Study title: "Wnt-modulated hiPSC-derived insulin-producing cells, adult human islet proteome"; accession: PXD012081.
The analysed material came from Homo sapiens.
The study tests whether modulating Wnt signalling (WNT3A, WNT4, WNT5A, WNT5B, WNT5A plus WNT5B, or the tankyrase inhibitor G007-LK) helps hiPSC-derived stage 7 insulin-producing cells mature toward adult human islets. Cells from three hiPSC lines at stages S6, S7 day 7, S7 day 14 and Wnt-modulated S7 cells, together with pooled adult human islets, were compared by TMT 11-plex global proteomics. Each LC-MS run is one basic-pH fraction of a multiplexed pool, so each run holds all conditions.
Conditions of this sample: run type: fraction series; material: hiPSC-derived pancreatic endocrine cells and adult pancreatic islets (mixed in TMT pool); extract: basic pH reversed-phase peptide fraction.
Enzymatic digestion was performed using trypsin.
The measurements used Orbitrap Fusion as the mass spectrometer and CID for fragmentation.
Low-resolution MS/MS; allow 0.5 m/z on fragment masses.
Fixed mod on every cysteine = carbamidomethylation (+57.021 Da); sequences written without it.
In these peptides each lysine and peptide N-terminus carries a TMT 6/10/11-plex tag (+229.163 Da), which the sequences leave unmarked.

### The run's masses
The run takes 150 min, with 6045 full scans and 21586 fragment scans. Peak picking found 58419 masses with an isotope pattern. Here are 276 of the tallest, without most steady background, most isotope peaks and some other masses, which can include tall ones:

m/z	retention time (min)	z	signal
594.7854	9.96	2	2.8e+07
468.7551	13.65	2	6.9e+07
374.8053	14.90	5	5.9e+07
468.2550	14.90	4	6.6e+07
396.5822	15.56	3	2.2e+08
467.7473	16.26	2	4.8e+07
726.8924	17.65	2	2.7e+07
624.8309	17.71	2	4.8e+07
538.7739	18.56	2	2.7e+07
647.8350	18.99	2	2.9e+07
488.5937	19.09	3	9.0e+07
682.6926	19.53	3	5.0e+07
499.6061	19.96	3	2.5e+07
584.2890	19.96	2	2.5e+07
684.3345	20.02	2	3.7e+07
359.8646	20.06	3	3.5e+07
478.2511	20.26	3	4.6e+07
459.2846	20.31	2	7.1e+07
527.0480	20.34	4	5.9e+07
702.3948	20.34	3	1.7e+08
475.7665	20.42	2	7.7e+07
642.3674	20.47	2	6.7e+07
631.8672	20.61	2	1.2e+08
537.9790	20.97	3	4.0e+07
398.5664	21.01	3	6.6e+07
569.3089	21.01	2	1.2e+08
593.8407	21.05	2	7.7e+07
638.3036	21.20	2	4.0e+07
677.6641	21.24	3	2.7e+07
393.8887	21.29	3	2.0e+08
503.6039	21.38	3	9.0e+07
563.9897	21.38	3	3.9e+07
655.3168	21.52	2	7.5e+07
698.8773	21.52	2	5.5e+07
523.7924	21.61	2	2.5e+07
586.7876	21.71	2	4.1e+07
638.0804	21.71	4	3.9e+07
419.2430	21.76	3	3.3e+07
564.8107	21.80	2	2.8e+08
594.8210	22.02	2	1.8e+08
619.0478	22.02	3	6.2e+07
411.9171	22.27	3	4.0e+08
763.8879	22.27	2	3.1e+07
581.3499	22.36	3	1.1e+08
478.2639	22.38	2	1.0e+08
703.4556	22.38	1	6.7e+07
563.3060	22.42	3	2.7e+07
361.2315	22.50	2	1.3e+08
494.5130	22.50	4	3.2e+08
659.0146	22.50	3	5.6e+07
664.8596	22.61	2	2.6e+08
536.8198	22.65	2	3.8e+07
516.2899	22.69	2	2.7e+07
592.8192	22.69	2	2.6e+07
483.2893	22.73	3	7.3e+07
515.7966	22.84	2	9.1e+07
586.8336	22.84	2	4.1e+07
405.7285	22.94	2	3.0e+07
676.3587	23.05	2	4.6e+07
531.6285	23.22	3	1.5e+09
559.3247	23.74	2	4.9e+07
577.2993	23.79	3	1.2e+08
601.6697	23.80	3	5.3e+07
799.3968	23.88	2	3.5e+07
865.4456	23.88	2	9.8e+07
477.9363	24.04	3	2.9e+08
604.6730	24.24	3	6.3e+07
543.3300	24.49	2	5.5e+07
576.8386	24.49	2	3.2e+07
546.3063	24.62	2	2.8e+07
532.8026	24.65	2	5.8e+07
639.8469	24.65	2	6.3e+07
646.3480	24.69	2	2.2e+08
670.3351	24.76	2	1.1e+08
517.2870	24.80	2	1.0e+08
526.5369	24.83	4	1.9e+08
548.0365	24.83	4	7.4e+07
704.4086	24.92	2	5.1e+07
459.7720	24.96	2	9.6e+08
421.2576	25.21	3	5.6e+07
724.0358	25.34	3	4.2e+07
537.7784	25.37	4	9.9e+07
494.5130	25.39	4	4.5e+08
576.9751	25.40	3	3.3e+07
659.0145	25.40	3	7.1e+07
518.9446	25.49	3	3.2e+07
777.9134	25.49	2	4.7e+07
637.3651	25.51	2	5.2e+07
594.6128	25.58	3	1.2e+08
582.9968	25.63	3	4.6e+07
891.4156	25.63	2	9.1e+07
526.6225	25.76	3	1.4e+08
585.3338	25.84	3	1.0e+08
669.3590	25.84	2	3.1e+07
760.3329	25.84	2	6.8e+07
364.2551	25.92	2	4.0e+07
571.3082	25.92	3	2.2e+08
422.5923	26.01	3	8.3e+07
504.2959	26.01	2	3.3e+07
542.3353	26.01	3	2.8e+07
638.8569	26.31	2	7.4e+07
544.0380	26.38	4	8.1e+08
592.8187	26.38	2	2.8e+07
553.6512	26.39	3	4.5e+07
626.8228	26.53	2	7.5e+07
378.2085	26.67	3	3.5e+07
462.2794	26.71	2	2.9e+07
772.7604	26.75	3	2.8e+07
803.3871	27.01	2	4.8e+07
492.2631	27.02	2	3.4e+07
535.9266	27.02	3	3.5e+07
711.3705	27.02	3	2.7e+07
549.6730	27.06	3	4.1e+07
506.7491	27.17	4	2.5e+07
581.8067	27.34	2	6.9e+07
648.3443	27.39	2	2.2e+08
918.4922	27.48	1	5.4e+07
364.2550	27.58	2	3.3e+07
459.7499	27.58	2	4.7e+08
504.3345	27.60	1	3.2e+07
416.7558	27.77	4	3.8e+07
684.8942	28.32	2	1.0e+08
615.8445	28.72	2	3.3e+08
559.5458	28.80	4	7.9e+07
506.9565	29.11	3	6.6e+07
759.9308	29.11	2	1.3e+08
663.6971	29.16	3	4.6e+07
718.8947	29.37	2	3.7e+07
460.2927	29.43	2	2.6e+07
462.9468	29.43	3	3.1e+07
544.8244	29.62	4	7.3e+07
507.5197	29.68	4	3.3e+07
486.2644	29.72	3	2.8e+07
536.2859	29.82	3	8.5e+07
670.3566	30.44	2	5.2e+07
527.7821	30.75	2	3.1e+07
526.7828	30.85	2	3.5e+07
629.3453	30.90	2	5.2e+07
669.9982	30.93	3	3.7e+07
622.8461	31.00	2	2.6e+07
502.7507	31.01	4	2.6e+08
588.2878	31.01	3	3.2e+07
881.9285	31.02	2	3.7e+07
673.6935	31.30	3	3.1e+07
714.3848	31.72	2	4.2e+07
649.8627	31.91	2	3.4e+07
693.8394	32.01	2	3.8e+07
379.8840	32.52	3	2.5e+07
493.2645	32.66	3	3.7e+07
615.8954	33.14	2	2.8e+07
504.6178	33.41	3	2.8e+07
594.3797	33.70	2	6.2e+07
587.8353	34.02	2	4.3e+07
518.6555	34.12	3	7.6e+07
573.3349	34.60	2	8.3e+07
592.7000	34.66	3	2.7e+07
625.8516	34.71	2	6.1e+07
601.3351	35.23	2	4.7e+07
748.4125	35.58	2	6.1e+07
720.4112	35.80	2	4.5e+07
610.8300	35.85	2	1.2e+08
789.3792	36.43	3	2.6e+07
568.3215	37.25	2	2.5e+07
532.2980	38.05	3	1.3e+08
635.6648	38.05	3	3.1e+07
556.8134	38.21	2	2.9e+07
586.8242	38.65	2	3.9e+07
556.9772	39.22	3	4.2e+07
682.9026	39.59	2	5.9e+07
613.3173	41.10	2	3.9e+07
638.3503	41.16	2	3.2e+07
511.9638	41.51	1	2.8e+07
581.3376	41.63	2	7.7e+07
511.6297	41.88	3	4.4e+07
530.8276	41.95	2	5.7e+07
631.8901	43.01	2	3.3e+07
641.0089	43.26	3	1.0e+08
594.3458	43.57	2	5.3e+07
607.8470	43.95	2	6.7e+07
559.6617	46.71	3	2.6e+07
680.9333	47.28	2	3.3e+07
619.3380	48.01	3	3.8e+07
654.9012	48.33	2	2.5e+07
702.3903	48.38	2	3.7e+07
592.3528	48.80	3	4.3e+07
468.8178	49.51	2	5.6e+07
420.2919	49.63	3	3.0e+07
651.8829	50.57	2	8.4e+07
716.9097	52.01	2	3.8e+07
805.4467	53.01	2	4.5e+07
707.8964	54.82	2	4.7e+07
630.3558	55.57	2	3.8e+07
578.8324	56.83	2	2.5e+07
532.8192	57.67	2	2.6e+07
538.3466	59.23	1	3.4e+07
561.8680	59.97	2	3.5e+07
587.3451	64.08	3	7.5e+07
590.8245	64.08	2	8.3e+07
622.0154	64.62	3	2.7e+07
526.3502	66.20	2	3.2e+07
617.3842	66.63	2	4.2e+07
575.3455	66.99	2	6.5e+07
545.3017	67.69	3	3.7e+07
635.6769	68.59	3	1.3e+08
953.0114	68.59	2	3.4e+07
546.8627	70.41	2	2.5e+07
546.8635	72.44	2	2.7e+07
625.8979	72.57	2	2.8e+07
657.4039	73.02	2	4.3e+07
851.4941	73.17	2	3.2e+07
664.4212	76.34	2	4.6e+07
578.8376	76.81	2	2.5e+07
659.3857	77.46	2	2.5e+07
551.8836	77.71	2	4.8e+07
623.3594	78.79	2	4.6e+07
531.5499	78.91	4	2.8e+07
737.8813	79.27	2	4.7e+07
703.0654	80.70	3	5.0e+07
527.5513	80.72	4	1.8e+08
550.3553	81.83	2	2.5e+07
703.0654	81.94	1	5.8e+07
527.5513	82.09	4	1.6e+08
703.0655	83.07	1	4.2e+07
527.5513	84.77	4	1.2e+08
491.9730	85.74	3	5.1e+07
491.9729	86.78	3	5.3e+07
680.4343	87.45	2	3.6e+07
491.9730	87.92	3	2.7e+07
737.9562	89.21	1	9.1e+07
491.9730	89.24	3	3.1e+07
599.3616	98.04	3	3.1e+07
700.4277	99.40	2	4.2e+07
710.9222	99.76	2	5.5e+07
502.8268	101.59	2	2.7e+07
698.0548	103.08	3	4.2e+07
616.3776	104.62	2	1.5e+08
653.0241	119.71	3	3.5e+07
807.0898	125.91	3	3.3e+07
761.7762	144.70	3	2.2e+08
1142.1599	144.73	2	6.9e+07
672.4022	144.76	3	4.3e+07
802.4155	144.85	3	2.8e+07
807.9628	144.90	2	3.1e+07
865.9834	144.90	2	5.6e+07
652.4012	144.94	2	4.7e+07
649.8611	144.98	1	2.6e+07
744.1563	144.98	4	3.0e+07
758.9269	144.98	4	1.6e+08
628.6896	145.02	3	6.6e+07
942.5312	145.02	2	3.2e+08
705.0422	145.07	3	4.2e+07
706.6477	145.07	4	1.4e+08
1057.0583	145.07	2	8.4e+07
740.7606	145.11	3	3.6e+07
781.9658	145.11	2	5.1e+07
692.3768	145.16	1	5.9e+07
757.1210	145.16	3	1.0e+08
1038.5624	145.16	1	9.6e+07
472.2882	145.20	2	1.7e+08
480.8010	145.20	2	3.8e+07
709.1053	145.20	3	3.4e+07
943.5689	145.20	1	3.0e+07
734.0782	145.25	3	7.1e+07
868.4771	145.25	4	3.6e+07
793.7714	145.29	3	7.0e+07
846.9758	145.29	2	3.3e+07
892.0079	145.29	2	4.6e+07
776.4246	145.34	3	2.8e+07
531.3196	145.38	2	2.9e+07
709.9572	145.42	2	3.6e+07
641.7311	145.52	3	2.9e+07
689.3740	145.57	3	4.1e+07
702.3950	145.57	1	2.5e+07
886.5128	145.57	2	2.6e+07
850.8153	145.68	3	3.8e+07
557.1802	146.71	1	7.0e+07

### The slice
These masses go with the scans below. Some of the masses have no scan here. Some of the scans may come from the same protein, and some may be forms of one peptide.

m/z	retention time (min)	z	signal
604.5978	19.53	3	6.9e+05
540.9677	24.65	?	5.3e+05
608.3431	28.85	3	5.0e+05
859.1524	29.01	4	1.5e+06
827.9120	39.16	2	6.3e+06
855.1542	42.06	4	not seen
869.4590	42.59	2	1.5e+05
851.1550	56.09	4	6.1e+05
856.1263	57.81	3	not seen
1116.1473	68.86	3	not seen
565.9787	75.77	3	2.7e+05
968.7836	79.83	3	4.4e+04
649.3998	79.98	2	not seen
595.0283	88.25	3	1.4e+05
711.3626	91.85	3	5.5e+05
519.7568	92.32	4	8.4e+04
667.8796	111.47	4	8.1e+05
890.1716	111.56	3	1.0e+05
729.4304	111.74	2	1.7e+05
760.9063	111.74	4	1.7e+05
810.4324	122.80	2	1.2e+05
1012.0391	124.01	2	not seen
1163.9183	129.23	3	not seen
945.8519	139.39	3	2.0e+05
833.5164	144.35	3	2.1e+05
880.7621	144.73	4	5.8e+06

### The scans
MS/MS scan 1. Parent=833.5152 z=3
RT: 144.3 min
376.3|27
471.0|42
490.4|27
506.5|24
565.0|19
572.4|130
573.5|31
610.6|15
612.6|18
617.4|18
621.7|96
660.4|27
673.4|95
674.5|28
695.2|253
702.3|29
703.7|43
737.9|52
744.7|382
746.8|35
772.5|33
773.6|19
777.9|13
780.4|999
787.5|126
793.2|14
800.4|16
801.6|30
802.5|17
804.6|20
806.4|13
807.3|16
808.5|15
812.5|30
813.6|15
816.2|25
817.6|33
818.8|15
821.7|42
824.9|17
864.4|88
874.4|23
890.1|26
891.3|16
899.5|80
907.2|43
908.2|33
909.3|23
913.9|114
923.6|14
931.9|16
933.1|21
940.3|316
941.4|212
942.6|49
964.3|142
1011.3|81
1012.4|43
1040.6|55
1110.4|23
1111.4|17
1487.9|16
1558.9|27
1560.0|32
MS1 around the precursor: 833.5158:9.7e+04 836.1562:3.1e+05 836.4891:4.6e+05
Ranking:
- KGSPVNSLFVAPAVTPVK - 0.99
Protein: Cyclic GMP-AMP phosphodiesterase SMPDL3A (SMPDL3A, Q92484)
Peak annotations: 780.4 b11^2; 744.7 b10^2; 940.3 y7; 695.2 b9^2; 941.4 y7 M+1; 964.3 b15^2; 572.4 y3; 913.9 b14^2; 621.7 b8^2; 673.4 y4; 864.4 b13^2; 1011.3 y8; 899.5 a5; 1012.4 y8 M+1; 772.5 y5; 1560.0 b11 M+1; 573.5 y3 M+1; 674.5 y4 M+1; 1558.9 b11; 376.3 y1; 506.5 y8^2; 773.6 y5 M+1

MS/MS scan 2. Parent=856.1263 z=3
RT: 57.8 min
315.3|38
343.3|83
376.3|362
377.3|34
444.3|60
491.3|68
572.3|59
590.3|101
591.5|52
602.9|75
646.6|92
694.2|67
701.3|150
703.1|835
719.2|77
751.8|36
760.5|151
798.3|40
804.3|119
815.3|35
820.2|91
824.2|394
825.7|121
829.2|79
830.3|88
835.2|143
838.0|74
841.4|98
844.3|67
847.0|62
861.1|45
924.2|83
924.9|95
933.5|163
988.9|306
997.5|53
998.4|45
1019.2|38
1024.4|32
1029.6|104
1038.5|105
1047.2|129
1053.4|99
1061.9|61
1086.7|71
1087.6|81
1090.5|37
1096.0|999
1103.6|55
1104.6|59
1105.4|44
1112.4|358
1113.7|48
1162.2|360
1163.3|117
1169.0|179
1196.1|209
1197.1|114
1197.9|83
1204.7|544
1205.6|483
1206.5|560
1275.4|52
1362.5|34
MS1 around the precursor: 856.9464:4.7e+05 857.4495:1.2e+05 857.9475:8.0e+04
Ranking:
- LTQECGEDLSKQEVDK - 0.99
Protein: DNA-directed RNA polymerase III subunit RPC5 (POLR3E, Q9NVU0)
Peak annotations: 1096.0 b15^2; 703.1 y8^2; 1204.7 y6; 1205.6 y6 M+1; 376.3 y1; 1162.2 b8; 1112.4 y15^2; 988.9 b13^2; 933.5 y12^2; 760.5 y9^2; 701.3 b4; 1047.2 b7; 1163.3 b8 M+1; 1038.5 b14^2; 1029.6 b14-18^2 or b7-18; 590.3 y3; 1053.4 y14-17^2 or y14-18^2; 646.6 y7^2; 830.3 y5-17; 343.3 b1; 719.2 y4; 602.9 y6^2; 491.3 y2; 1061.9 y14^2; 444.3 b2; 1103.6 y15-18^2; 591.5 y3 M+1; 1275.4 b9; 315.3 a1; 377.3 y1 M+1; 1362.5 b10

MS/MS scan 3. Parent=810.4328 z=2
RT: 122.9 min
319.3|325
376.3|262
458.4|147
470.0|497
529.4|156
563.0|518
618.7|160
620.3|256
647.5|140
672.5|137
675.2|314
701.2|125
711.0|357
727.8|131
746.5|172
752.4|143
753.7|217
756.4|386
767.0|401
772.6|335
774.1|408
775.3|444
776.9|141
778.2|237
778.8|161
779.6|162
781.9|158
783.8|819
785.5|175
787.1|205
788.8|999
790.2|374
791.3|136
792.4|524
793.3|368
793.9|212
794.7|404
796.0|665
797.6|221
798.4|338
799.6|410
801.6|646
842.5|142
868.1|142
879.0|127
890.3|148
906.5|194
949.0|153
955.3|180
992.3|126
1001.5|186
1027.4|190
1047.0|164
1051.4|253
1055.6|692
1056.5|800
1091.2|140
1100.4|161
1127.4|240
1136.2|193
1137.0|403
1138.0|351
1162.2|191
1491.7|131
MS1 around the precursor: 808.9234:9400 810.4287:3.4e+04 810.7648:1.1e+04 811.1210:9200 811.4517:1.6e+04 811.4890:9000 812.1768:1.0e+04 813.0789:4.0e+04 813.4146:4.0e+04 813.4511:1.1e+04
Ranking:
- IDTLGLLCESNR - 0.85
- none of these - 0.15
Protein: tRNA (32-2'-O)-methyltransferase regulator THADA (THADA, Q6YHU6)
Peak annotations: 801.6 precursor-18^2; 376.3 y3; 778.2 y6; 458.4 b2; 842.5 b6; 672.5 b4

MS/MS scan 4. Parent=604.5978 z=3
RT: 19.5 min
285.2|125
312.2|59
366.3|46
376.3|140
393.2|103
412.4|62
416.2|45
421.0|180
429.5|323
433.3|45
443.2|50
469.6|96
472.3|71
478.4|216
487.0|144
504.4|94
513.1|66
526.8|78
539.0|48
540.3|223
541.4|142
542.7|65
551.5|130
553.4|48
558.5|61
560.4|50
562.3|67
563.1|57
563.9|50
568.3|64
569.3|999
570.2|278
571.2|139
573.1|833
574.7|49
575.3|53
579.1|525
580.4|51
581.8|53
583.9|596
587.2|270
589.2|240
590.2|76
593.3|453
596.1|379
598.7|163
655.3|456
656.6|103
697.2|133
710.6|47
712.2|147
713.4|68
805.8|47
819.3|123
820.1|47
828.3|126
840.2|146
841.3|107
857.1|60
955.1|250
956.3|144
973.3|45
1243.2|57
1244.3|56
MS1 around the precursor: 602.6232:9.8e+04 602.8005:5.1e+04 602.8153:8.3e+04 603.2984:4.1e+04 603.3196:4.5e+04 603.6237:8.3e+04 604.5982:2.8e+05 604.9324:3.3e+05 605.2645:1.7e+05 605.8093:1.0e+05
Ranking:
- YFN[Deamidated]GQDCQPCHR - 0.99
Protein: Proprotein convertase subtilisin/kexin type 5 (PCSK5, Q92824)
Peak annotations: 569.3 y4; 579.1 y9^2; 655.3 b3; 429.5 y6^2; 570.2 y4 M+1; 955.1 b6 or y7-17; 540.3 b2; 478.4 b6^2; 598.7 precursor-18^3; 712.2 b4; 840.2 b5 or y6-17; 487.0 y7^2; 697.2 y5; 285.2 y4^2; 819.3 b11^2; 393.2 b1; 713.4 b4 M+1; 857.1 y6; 312.2 y2; 1243.2 b8; 1244.3 b8 M+1

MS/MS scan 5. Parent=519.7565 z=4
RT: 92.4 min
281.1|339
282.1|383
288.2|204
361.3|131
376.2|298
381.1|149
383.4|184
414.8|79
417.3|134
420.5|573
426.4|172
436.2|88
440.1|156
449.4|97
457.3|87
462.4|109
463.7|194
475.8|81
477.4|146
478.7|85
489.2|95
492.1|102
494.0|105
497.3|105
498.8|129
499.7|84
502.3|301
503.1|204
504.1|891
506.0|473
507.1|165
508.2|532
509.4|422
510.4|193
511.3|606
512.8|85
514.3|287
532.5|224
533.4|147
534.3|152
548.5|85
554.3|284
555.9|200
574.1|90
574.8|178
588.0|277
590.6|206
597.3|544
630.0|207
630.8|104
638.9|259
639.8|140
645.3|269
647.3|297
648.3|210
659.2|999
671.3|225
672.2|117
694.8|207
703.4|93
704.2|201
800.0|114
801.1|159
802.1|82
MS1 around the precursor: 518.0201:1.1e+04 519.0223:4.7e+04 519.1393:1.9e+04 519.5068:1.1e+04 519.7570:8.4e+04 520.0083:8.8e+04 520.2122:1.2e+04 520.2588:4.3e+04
Ranking:
- MFYEEHLHLDDEIR - 0.99
Protein: Acireductone dioxygenase (ADI1, Q9BV57)
Peak annotations: 659.2 b8^2; 508.2 b2; 506.0 y8^2; 647.3 y5; 514.3 y4-18; 638.9 y10^2; 671.3 b3; 288.2 y2; 417.3 y3; 672.2 b3 M+1; 449.4 y7^2; 703.4 y11^2

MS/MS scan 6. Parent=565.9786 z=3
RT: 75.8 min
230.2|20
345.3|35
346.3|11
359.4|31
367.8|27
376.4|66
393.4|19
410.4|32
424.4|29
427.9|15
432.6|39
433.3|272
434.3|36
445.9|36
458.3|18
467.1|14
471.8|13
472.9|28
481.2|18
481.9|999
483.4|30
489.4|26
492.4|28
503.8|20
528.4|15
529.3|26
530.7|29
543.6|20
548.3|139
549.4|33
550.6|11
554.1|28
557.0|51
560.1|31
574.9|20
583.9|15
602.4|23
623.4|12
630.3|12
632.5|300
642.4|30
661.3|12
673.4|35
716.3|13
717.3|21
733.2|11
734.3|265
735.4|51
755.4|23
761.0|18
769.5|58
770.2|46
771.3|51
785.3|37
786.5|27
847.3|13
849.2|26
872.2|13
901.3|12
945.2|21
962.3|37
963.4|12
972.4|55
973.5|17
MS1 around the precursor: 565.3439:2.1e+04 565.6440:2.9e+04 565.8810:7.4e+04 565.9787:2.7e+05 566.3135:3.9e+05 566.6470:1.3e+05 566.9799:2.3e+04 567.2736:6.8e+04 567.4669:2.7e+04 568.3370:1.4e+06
Ranking:
- RGGFSLDWDGK - 0.99
Protein: FAD-dependent oxidoreductase domain-containing protein 1 (FOXRED1, Q96CU9)
Peak annotations: 481.9 y6^2 or b7^2; 632.5 b9^2; 433.3 y2; 734.3 y4 or b5; 548.3 y3; 376.4 y1; 434.3 y2 M+1; 549.4 y3 M+1; 849.2 y5; 574.9 b8^2

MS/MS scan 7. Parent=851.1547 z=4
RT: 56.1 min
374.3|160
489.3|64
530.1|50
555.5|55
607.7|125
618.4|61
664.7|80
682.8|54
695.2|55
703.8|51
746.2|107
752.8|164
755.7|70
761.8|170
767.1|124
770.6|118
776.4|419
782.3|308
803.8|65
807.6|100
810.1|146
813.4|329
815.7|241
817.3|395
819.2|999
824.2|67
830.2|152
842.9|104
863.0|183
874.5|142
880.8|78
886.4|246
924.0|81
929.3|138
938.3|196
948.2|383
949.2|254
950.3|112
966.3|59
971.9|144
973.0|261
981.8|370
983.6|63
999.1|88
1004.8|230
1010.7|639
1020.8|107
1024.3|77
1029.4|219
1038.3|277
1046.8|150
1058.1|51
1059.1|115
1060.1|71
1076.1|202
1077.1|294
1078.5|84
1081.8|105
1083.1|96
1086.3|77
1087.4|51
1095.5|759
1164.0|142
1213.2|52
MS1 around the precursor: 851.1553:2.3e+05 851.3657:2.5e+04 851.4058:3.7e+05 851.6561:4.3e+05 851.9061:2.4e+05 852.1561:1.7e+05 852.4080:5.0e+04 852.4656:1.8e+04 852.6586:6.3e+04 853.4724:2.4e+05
Ranking:
- LLVSMCQGNRDENQSINHQMAQEDAQR - 0.99
Protein: Annexin A7 (ANXA7, P20073)
Peak annotations: 817.3 y7; 948.2 y8; 981.8 b15^2; 1038.3 b16^2; 949.2 y8 M+1; 938.3 b14^2; 971.9 b23^3; 1164.0 b18^2; 746.2 y6; 489.3 y4; 618.4 y5; 1213.2 y10

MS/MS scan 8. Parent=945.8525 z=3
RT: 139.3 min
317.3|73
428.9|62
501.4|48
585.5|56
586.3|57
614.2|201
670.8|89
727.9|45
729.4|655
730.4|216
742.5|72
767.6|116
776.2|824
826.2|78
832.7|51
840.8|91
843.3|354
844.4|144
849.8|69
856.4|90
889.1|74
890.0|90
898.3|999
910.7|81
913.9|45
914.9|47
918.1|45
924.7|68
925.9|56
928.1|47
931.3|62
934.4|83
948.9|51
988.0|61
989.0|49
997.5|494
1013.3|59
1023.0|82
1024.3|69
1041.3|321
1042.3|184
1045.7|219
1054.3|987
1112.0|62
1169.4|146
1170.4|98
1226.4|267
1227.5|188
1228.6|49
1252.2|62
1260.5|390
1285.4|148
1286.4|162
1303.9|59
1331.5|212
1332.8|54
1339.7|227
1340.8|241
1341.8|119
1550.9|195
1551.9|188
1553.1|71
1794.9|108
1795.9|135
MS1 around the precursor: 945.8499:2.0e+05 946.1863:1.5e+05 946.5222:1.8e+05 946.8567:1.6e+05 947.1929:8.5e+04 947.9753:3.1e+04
Ranking:
- SPSLDNPTPFPNLGPSENPLKR - 0.99
Protein: Interferon regulatory factor 3 (IRF3, Q14653)
Peak annotations: 898.3 y14^2; 1054.3 y17^2; 776.2 y12^2; 729.4 b5; 997.5 y16^2; 1260.5 y21^2; 843.3 b6; 1041.3 b8; 1226.4 y9; 1339.7 y10; 730.4 b5 M+1; 1331.5 b21^2; 614.2 b4; 1550.9 y12; 1551.9 y12 M+1; 1227.5 y9 M+1; 1042.3 b8 M+1; 1285.4 b10; 1169.4 y8; 844.4 b6 M+1; 1795.9 y14 M+1; 1794.9 y14; 1170.4 y8 M+1; 856.4 y5; 670.8 y10^2; 826.2 b6-17; 317.3 b1; 742.5 y4; 1024.3 b8-17; 849.8 y13^2; 428.9 y5^2; 988.0 y16-18^2; 1013.3 a8; 585.5 y8^2; 948.9 y15^2

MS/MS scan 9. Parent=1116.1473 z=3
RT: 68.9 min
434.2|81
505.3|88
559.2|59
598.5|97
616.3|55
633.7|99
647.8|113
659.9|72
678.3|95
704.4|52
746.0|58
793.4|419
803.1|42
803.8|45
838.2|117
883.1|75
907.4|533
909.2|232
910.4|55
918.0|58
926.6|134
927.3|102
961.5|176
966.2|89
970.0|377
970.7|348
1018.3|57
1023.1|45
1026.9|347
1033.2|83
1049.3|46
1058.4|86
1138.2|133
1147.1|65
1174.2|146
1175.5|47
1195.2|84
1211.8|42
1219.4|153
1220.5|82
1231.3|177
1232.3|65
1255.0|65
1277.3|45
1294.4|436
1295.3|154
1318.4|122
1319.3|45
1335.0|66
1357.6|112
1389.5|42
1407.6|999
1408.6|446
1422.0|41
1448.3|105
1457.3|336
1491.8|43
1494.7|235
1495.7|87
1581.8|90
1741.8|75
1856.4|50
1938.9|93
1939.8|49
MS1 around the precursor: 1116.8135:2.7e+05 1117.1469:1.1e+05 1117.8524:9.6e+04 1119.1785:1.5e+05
Ranking:
- TSM[Oxidation]ICAGGDGVISSCN[Deamidated]GDSGGPLNCQASDGR - 0.90
Protein: Chymotrypsin-like elastase family member 2A (CELA2A, P08217)
Peak annotations: 1407.6 b12; 907.4 y8; 1408.6 b12 M+1; 1294.4 b11; 793.4 y7; 970.0 y19^2; 1026.9 y20^2; 1457.3 b27^2; 1494.7 b13; 909.2 b6; 1231.3 y12; 961.5 y19-18^2 or y19-17^2; 1295.3 b11 M+1; 1219.4 y25^2; 1174.2 y11; 926.6 y18^2; 1138.2 b9; 1318.4 y13; 838.2 b5; 647.8 b11^2; 1357.6 b25^2; 1448.3 b27-18^2; 678.3 b4; 1581.8 b14; 966.2 b7; 505.3 y5; 1495.7 b13 M+1; 1058.4 b19^2; 1195.2 b10; 434.2 y4; 883.1 y17^2; 659.9 y13^2; 1335.0 y27^2; 1255.0 y26^2; 1232.3 y12 M+1; 559.2 y10^2; 746.0 y15^2; 910.4 b6 M+1; 1856.4 b16; 1049.3 b19-18^2; 1319.3 y13 M+1; 1023.1 b8; 1389.5 b12-18; 803.1 y16^2

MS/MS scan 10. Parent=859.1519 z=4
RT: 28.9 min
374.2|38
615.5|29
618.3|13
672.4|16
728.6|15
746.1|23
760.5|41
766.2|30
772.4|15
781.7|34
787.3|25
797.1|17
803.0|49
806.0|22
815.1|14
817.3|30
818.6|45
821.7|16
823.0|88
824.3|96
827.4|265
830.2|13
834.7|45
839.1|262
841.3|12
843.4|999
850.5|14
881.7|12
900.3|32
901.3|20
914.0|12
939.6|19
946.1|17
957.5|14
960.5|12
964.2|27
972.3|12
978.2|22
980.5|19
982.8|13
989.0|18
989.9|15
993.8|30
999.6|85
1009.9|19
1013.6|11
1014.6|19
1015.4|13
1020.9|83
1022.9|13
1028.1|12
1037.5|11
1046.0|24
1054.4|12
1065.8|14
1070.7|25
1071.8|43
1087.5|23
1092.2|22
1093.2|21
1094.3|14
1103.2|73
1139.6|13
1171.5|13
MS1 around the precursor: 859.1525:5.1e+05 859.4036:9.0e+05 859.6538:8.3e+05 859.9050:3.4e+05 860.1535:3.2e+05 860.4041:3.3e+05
Ranking:
- LLVSM[Oxidation]CQGNRDENQSINHQM[Oxidation]AQEDAQR - 0.99
Protein: Annexin A7 (ANXA7, P20073)
Peak annotations: 827.4 y14-18^2; 824.3 b19^3; 1020.9 b24^3; 1103.2 b17^2; 760.5 b11^2; 374.2 y3; 817.3 y7; 964.2 y8; 1046.0 b16^2; 1092.2 y9

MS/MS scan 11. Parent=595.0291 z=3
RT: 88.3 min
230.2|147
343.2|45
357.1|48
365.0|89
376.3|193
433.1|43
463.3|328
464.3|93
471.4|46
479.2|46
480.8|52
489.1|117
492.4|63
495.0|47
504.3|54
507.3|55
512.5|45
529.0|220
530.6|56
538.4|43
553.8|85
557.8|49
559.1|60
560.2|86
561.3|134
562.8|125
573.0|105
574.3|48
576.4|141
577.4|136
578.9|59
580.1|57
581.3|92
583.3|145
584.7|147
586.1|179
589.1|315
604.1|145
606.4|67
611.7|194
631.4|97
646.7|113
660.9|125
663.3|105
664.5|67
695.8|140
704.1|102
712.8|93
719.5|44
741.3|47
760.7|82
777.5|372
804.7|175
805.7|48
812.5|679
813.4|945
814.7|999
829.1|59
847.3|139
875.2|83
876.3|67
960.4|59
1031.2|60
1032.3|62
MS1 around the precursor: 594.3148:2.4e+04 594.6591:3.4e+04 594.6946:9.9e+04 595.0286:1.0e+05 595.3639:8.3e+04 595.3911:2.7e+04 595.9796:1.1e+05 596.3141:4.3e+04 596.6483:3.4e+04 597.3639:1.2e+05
Ranking:
- YVRPFLNSISK isolated at M+1 - 0.90
Protein: 26S proteasome non-ATPase regulatory subunit 11 (PSMD11, O00231)
Peak annotations: 777.5 y5; 463.3 y2; 376.3 y1; 604.1 b8^2; 576.4 y3; 660.9 b9^2; 663.3 y4; 704.1 b10^2; 631.4 b3-17; 560.2 b7^2; 492.4 b2

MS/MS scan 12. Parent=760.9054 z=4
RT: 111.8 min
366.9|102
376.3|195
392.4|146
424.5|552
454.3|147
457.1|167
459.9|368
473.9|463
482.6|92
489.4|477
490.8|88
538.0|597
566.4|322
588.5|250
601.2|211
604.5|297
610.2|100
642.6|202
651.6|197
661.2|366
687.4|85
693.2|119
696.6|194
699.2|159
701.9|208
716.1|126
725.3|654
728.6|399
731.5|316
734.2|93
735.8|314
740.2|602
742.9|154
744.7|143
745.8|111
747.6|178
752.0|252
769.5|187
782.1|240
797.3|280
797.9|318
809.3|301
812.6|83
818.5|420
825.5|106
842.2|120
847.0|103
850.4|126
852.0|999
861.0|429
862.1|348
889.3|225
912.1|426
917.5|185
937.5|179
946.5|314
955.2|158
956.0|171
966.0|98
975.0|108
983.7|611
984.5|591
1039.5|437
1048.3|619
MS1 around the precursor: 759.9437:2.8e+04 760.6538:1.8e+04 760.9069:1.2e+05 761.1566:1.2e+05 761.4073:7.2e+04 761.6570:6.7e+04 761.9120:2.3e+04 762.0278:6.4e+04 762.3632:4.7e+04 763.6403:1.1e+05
Ranking:
- SHMM[Oxidation]DVQGSTQDSAIKDFVLK - 0.50
- SHM[Oxidation]MDVQGSTQDSAIKDFVLK - 0.50
Positional isomers that this scan does not fully resolve.
Protein: Protein disulfide-isomerase A4 (PDIA4, P13667)
Peak annotations for the first candidate: 1048.3 y15^2; 740.2 y9^2; 538.0 b7^2; 424.5 b5^2; 489.4 y2; 473.9 b6^2; 861.0 b14^2; 912.1 y12^2; 566.4 b8^2; 797.9 y10^2; 946.5 b6; 604.5 y6^2; 588.5 y3; 782.1 b12^2; 376.3 y1; 696.6 y8^2; 917.5 b15^2; 956.0 y13^2; 454.3 b2; 825.5 b13^2; 366.9 b4^2

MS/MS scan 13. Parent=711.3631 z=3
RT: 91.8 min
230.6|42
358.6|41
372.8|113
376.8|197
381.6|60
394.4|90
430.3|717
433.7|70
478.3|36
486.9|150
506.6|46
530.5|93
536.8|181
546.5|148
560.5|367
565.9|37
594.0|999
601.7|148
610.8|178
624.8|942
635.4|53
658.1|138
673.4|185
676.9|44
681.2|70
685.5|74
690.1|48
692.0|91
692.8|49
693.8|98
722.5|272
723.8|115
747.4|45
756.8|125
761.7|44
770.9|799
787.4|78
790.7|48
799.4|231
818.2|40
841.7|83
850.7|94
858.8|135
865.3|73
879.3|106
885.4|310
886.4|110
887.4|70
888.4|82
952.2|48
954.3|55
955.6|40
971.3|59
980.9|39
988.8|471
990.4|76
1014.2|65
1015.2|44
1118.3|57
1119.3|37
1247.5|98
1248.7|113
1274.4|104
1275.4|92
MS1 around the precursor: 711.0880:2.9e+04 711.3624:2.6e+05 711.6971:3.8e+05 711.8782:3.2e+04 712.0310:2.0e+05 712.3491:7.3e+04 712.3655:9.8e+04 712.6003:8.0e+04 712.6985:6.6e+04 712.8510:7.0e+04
Ranking:
- ERVEDLFEYEGCK - 0.98
Protein: Cyclin-dependent kinase 8 (CDK8, P49336) (or a close relative)
Peak annotations: 624.8 b8^2; 885.4 y5; 722.5 y4; 886.4 y5 M+1; 879.3 b12^2; 1247.5 b8

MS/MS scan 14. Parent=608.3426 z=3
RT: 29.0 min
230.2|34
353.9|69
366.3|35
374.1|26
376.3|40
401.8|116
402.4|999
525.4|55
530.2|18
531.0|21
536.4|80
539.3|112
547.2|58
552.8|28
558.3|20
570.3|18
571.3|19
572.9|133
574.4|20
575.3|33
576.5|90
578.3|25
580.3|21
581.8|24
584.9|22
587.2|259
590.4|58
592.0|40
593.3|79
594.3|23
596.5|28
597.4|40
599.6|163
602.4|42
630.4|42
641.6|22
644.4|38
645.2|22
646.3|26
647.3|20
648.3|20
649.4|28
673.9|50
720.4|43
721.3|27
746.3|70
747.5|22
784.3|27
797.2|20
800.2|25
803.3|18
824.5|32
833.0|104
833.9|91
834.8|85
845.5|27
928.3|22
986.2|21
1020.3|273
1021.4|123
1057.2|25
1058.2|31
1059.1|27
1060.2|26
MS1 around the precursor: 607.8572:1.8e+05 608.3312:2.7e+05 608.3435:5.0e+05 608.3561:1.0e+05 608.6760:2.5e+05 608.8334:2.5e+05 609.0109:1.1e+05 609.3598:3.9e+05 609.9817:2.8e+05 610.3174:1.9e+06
Ranking:
- KTN[Deamidated]GGCPICK - 0.95
Protein: Histone acetyltransferase p300 (EP300, Q09472)
Peak annotations: 402.4 b3^2; 1020.3 y7; 587.2 b1; 1021.4 y7 M+1; 539.3 b6^2; 746.3 y4; 376.3 y1; 644.4 b8^2; 649.4 y3; 747.5 y4 M+1; 803.3 b3

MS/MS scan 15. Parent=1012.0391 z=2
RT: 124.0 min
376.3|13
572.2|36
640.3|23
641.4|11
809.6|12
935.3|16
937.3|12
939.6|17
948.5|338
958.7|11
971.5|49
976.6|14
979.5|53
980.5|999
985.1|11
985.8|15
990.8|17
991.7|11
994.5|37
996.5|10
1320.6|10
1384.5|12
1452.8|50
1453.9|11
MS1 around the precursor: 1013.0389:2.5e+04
Ranking:
- M[Oxidation]M[Oxidation]ETFQQLITYK - 0.90
Protein: Ubiquitin-protein ligase E3A (UBE3A, Q05086)
Peak annotations: 994.5 y6; 640.3 y3; 376.3 y1; 641.4 y3 M+1

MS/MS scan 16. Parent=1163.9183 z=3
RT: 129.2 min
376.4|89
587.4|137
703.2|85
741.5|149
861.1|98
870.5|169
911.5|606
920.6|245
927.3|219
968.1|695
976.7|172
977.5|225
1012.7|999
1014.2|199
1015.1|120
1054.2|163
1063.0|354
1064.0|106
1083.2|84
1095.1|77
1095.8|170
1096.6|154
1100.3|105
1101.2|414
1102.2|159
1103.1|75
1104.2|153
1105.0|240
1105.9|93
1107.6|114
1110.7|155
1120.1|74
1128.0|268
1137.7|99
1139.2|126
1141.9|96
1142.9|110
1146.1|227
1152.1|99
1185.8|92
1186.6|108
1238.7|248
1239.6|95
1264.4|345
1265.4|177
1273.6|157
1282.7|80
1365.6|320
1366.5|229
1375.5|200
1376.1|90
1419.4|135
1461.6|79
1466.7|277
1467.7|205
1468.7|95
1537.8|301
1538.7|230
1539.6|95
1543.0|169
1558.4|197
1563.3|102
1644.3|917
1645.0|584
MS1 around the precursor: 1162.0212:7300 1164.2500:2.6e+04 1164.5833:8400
Ranking:
- KPWYLEECSSTLATTYSSGESYDK - 0.99
Protein: Proprotein convertase subtilisin/kexin type 5 (PCSK5, Q92824)
Peak annotations: 1012.7 b13^2; 968.1 b12-18^2; 1101.2 y8; 1063.0 b14^2; 1264.4 y9; 1365.6 y10; 1537.8 y12; 1466.7 y11; 1238.7 b17^2; 1538.7 y12 M+1; 1366.5 y10 M+1; 977.5 b12^2; 927.3 y6; 1467.7 y11 M+1; 1375.5 b20^2; 1014.2 y7; 1265.4 y9 M+1; 870.5 b3 or y5; 1102.2 y8 M+1; 741.5 y4; 587.4 b1; 1015.1 y7 M+1

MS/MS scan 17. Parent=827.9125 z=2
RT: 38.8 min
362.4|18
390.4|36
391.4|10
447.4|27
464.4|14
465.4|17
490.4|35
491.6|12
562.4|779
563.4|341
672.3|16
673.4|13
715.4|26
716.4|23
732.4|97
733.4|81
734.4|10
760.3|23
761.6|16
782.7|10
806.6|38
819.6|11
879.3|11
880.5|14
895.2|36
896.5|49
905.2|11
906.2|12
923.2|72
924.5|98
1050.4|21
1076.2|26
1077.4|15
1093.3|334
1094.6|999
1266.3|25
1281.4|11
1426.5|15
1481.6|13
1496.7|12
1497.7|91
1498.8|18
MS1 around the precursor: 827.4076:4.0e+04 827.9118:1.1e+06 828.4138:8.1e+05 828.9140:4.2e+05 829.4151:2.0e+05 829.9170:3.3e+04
Ranking:
- CGDPTYPPYVTR - 0.50
- none of these - 0.50
Protein: Chymotrypsin-like elastase family member 2A (CELA2A, P08217), if the peptide is right
Peak annotations: 562.4 b3; 563.4 b3 M+1; 1093.3 y9; 732.4 y6; 923.2 b6; 390.4 b1; 447.4 b2; 715.4 y6-17; 760.3 b5; 391.4 b1 M+1

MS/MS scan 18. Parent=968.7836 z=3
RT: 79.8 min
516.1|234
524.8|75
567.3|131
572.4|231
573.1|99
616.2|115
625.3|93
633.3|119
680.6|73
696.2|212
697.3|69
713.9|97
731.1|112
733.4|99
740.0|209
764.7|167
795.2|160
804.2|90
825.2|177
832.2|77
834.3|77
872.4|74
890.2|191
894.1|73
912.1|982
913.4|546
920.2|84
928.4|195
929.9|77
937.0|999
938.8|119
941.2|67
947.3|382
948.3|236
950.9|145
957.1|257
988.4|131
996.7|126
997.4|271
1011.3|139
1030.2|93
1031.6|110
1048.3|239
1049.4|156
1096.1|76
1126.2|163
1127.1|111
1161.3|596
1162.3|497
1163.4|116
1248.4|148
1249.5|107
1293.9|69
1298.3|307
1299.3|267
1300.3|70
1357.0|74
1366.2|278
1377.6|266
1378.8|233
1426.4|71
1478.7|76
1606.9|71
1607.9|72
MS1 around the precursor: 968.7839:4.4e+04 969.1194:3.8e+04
Ranking:
- FQGASNLTLSETQN[Deamidated]GDVSEETM[Oxidation]GSR - 0.90
Protein: ATP-dependent RNA helicase DDX18 (DDX18, Q9NVP1)
Peak annotations: 912.1 y8; 1161.3 b9; 1162.3 b9 M+1; 947.3 b7 or b16^2; 1298.3 y12; 1299.3 y12 M+1; 1377.6 b11; 1048.3 b8; 1378.8 b11 M+1; 696.2 y6; 740.0 b12^2; 890.2 b15^2; 825.2 y7; 764.7 y14^2; 1126.2 y10; 1049.4 b8 M+1; 1248.4 b10; 1011.3 y9; 567.3 y5; 996.7 b17^2; 633.3 b4; 1127.1 y10 M+1; 1249.5 b10 M+1; 713.9 y13^2; 804.2 b13^2; 834.3 b6; 1478.7 b12; 524.8 b8^2; 872.4 y16^2; 894.1 y8-18; 1426.4 y13; 1293.9 b22^2; 697.3 y6 M+1

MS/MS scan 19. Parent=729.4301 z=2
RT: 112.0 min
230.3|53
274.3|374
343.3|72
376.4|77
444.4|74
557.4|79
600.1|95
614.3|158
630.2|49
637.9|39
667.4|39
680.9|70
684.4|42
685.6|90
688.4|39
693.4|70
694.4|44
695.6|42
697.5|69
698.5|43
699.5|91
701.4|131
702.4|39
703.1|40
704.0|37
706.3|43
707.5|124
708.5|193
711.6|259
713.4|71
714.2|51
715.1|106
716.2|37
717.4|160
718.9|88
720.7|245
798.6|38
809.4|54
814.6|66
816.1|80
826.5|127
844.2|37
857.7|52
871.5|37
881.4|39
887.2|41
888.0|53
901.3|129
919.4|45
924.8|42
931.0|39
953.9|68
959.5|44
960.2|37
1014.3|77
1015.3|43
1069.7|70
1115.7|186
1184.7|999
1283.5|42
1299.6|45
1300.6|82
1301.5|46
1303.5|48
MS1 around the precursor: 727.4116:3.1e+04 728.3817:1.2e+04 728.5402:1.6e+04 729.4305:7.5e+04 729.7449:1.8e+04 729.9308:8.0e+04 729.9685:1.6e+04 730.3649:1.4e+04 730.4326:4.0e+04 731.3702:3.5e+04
Ranking:
- LTLGLVNEDVR - 0.99
Protein: Guanine nucleotide exchange protein SMCR8 (SMCR8, Q8TEV9)
Peak annotations: 1184.7 b9; 274.3 y2; 720.7 precursor-18^2; 1115.7 y10; 614.3 b4; 901.3 y8; 826.5 b6; 699.5 a5; 557.4 b3; 444.4 b2; 343.3 b1; 713.4 y6-18; 1069.7 b8; 1283.5 b10; 798.6 a6

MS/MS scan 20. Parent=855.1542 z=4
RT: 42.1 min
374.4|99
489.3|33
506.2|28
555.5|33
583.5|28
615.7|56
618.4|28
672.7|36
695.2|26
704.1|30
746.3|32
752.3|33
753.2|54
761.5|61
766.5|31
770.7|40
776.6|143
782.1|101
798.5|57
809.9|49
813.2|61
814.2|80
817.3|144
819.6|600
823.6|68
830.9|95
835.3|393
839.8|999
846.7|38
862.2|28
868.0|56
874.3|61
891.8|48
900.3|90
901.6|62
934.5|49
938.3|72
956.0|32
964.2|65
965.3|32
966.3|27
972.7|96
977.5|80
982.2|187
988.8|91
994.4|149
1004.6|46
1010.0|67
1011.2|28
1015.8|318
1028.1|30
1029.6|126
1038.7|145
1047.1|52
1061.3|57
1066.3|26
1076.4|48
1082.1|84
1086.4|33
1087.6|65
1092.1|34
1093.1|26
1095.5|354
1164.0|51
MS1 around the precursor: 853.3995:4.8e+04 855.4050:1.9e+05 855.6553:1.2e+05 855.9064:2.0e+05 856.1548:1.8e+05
Compared with scan 10, this peptide measures about 15.99 Da lighter. Recurring here: that scan's y3, y7 and y8. Shifted by that mass, divided by the ion's charge: scan 10's b17^2 to 1095.5.
Ranking:
- LLVSMCQGNRDENQSINHQM[Oxidation]AQEDAQR - 0.98
Protein: Annexin A7 (ANXA7, P20073)
Peak annotations: 1095.5 b17^2; 1015.8 y17^2 or b24^3; 817.3 y7; 374.4 y3; 1082.1 b26^3; 964.2 y8; 965.3 y8 M+1; 746.3 y6

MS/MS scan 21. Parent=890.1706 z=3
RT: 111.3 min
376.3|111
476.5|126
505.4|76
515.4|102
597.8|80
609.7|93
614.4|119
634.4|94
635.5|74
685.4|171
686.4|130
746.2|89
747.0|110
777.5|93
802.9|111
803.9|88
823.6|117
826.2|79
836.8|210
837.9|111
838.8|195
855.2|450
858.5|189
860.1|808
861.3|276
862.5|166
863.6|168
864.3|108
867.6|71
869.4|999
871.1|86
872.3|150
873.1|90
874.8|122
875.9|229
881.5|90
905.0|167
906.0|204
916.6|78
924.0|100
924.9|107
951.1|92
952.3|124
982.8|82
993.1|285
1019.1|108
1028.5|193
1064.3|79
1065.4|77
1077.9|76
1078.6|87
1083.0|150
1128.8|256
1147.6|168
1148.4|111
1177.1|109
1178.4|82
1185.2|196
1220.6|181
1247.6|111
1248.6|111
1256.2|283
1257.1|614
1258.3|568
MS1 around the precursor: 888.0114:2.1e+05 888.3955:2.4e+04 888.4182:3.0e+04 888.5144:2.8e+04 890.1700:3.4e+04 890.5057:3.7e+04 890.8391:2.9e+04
Ranking:
- ALTVAHELLCNKPEEEK - 0.99
Protein: CCAAT/enhancer-binding protein zeta (CEBPZ, Q03701)
Peak annotations: 1028.5 y13^2; 685.4 b5; 1147.6 b16^2; 905.0 b12^2; 1083.0 b15^2; 476.5 b7^2; 614.4 b4; 376.3 y1; 802.9 y9^2; 515.4 b3; 924.0 y11^2; 634.4 y3; 505.4 y2; 1077.9 y14^2

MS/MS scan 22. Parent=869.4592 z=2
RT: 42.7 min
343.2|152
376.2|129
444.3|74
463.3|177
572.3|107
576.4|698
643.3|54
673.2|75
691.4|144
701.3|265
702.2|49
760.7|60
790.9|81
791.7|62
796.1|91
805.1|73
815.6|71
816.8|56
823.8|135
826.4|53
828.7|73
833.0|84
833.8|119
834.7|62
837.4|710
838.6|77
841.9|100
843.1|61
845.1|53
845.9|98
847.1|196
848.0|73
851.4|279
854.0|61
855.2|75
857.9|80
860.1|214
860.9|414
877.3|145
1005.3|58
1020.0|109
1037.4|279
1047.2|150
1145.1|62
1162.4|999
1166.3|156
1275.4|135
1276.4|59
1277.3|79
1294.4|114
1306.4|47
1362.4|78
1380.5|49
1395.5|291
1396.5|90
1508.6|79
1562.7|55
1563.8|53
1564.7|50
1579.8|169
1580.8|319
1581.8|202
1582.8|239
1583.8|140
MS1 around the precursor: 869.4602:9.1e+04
Relative to scan 2, the neutral mass is about 828.45 Da lighter. Recurring here: scan 2's b1, b2, b4, b7, b8, b9, b10 and y1.
Ranking:
- LTQECGEDLSK - 0.99
Protein: DNA-directed RNA polymerase III subunit RPC5 (POLR3E, Q9NVU0)
Peak annotations: 1162.4 b8; 576.4 y3; 1395.5 y10; 1037.4 y7; 701.3 b4; 463.3 y2; 1166.3 y8; 343.2 b1; 1047.2 b7; 877.3 y6; 691.4 y4; 1275.4 b9; 376.2 y1; 1294.4 y9; 572.3 b3; 1396.5 y10 M+1; 1362.4 b10; 444.3 b2; 702.2 b4 M+1

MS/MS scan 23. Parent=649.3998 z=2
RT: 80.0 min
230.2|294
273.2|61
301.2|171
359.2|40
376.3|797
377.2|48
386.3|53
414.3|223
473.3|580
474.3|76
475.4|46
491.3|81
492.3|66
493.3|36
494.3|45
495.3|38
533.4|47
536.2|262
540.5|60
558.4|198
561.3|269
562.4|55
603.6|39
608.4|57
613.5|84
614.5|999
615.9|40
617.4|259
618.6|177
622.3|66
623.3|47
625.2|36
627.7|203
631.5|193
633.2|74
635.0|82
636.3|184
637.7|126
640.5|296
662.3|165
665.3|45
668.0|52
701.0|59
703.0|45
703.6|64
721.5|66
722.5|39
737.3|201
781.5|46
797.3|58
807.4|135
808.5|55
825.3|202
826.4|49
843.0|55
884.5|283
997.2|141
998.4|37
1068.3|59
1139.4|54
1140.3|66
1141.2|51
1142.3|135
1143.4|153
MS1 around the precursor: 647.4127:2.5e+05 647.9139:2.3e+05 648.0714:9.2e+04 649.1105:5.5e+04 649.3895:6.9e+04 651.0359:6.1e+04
Ranking:
- ALFTYPK - 0.99
Protein: Anaphase-promoting complex subunit 16 (ANAPC16, Q96DE5)
Peak annotations: 376.3 y1; 473.3 y2; 640.5 precursor-18^2; 884.5 y5; 561.3 b3; 414.3 b2; 825.3 b5; 737.3 y4; 636.3 y3; 301.2 b1; 662.3 b4; 807.4 b5-18; 474.3 y2 M+1; 273.2 a1; 562.4 b3 M+1; 808.5 b5-18 M+1; 386.3 a2; 826.4 b5 M+1; 377.2 y1 M+1; 533.4 a3; 359.2 y1-17

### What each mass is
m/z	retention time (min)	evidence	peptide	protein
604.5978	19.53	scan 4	YFN[Deamidated]GQDCQPCHR	PCSK5
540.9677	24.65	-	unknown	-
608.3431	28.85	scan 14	KTN[Deamidated]GGCPICK	EP300
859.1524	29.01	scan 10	LLVSM[Oxidation]CQGNRDENQSINHQM[Oxidation]AQEDAQR	ANXA7
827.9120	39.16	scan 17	CGDPTYPPYVTR (uncertain)	CELA2A, if the peptide is right
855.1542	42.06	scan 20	LLVSMCQGNRDENQSINHQM[Oxidation]AQEDAQR	ANXA7
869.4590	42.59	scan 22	LTQECGEDLSK	POLR3E
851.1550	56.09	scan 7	LLVSMCQGNRDENQSINHQMAQEDAQR	ANXA7
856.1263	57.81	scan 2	LTQECGEDLSKQEVDK	POLR3E
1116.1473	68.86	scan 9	TSM[Oxidation]ICAGGDGVISSCN[Deamidated]GDSGGPLNCQASDGR	CELA2A
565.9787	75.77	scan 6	RGGFSLDWDGK	FOXRED1
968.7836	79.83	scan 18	FQGASNLTLSETQN[Deamidated]GDVSEETM[Oxidation]GSR	DDX18
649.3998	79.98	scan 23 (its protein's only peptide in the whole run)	ALFTYPK	ANAPC16 (rests on one peptide)
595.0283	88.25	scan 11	YVRPFLNSISK isolated at M+1	PSMD11
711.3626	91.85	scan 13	ERVEDLFEYEGCK	CDK8 (or a close relative)
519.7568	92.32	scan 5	MFYEEHLHLDDEIR	ADI1
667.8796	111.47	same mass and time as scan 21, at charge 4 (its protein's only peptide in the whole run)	ALTVAHELLCNKPEEEK	CEBPZ (rests on one peptide)
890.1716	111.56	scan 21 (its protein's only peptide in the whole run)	ALTVAHELLCNKPEEEK	CEBPZ (rests on one peptide)
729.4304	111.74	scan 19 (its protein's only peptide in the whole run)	LTLGLVNEDVR	SMCR8 (rests on one peptide)
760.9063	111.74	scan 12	SHMM[Oxidation]DVQGSTQDSAIKDFVLK (site uncertain)	PDIA4
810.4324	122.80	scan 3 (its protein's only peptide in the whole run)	IDTLGLLCESNR	THADA (rests on one peptide)
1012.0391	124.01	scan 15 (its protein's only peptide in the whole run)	M[Oxidation]M[Oxidation]ETFQQLITYK	UBE3A (rests on one peptide)
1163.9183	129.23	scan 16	KPWYLEECSSTLATTYSSGESYDK	PCSK5
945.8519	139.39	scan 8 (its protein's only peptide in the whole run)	SPSLDNPTPFPNLGPSENPLKR	IRF3 (rests on one peptide)
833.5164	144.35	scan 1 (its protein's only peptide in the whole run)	KGSPVNSLFVAPAVTPVK	SMPDL3A (rests on one peptide)
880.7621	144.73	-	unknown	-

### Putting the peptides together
- Scans 2 and 22: 2 peptides of DNA-directed RNA polymerase III subunit RPC5 (POLR3E, Q9NVU0). These scans cover residues 672-687 of its 708 residues.
- Scans 4 and 16: 2 peptides of Proprotein convertase subtilisin/kexin type 5 (PCSK5, Q92824). These scans cover residues 344-367 and 776-787 of its 1860 residues.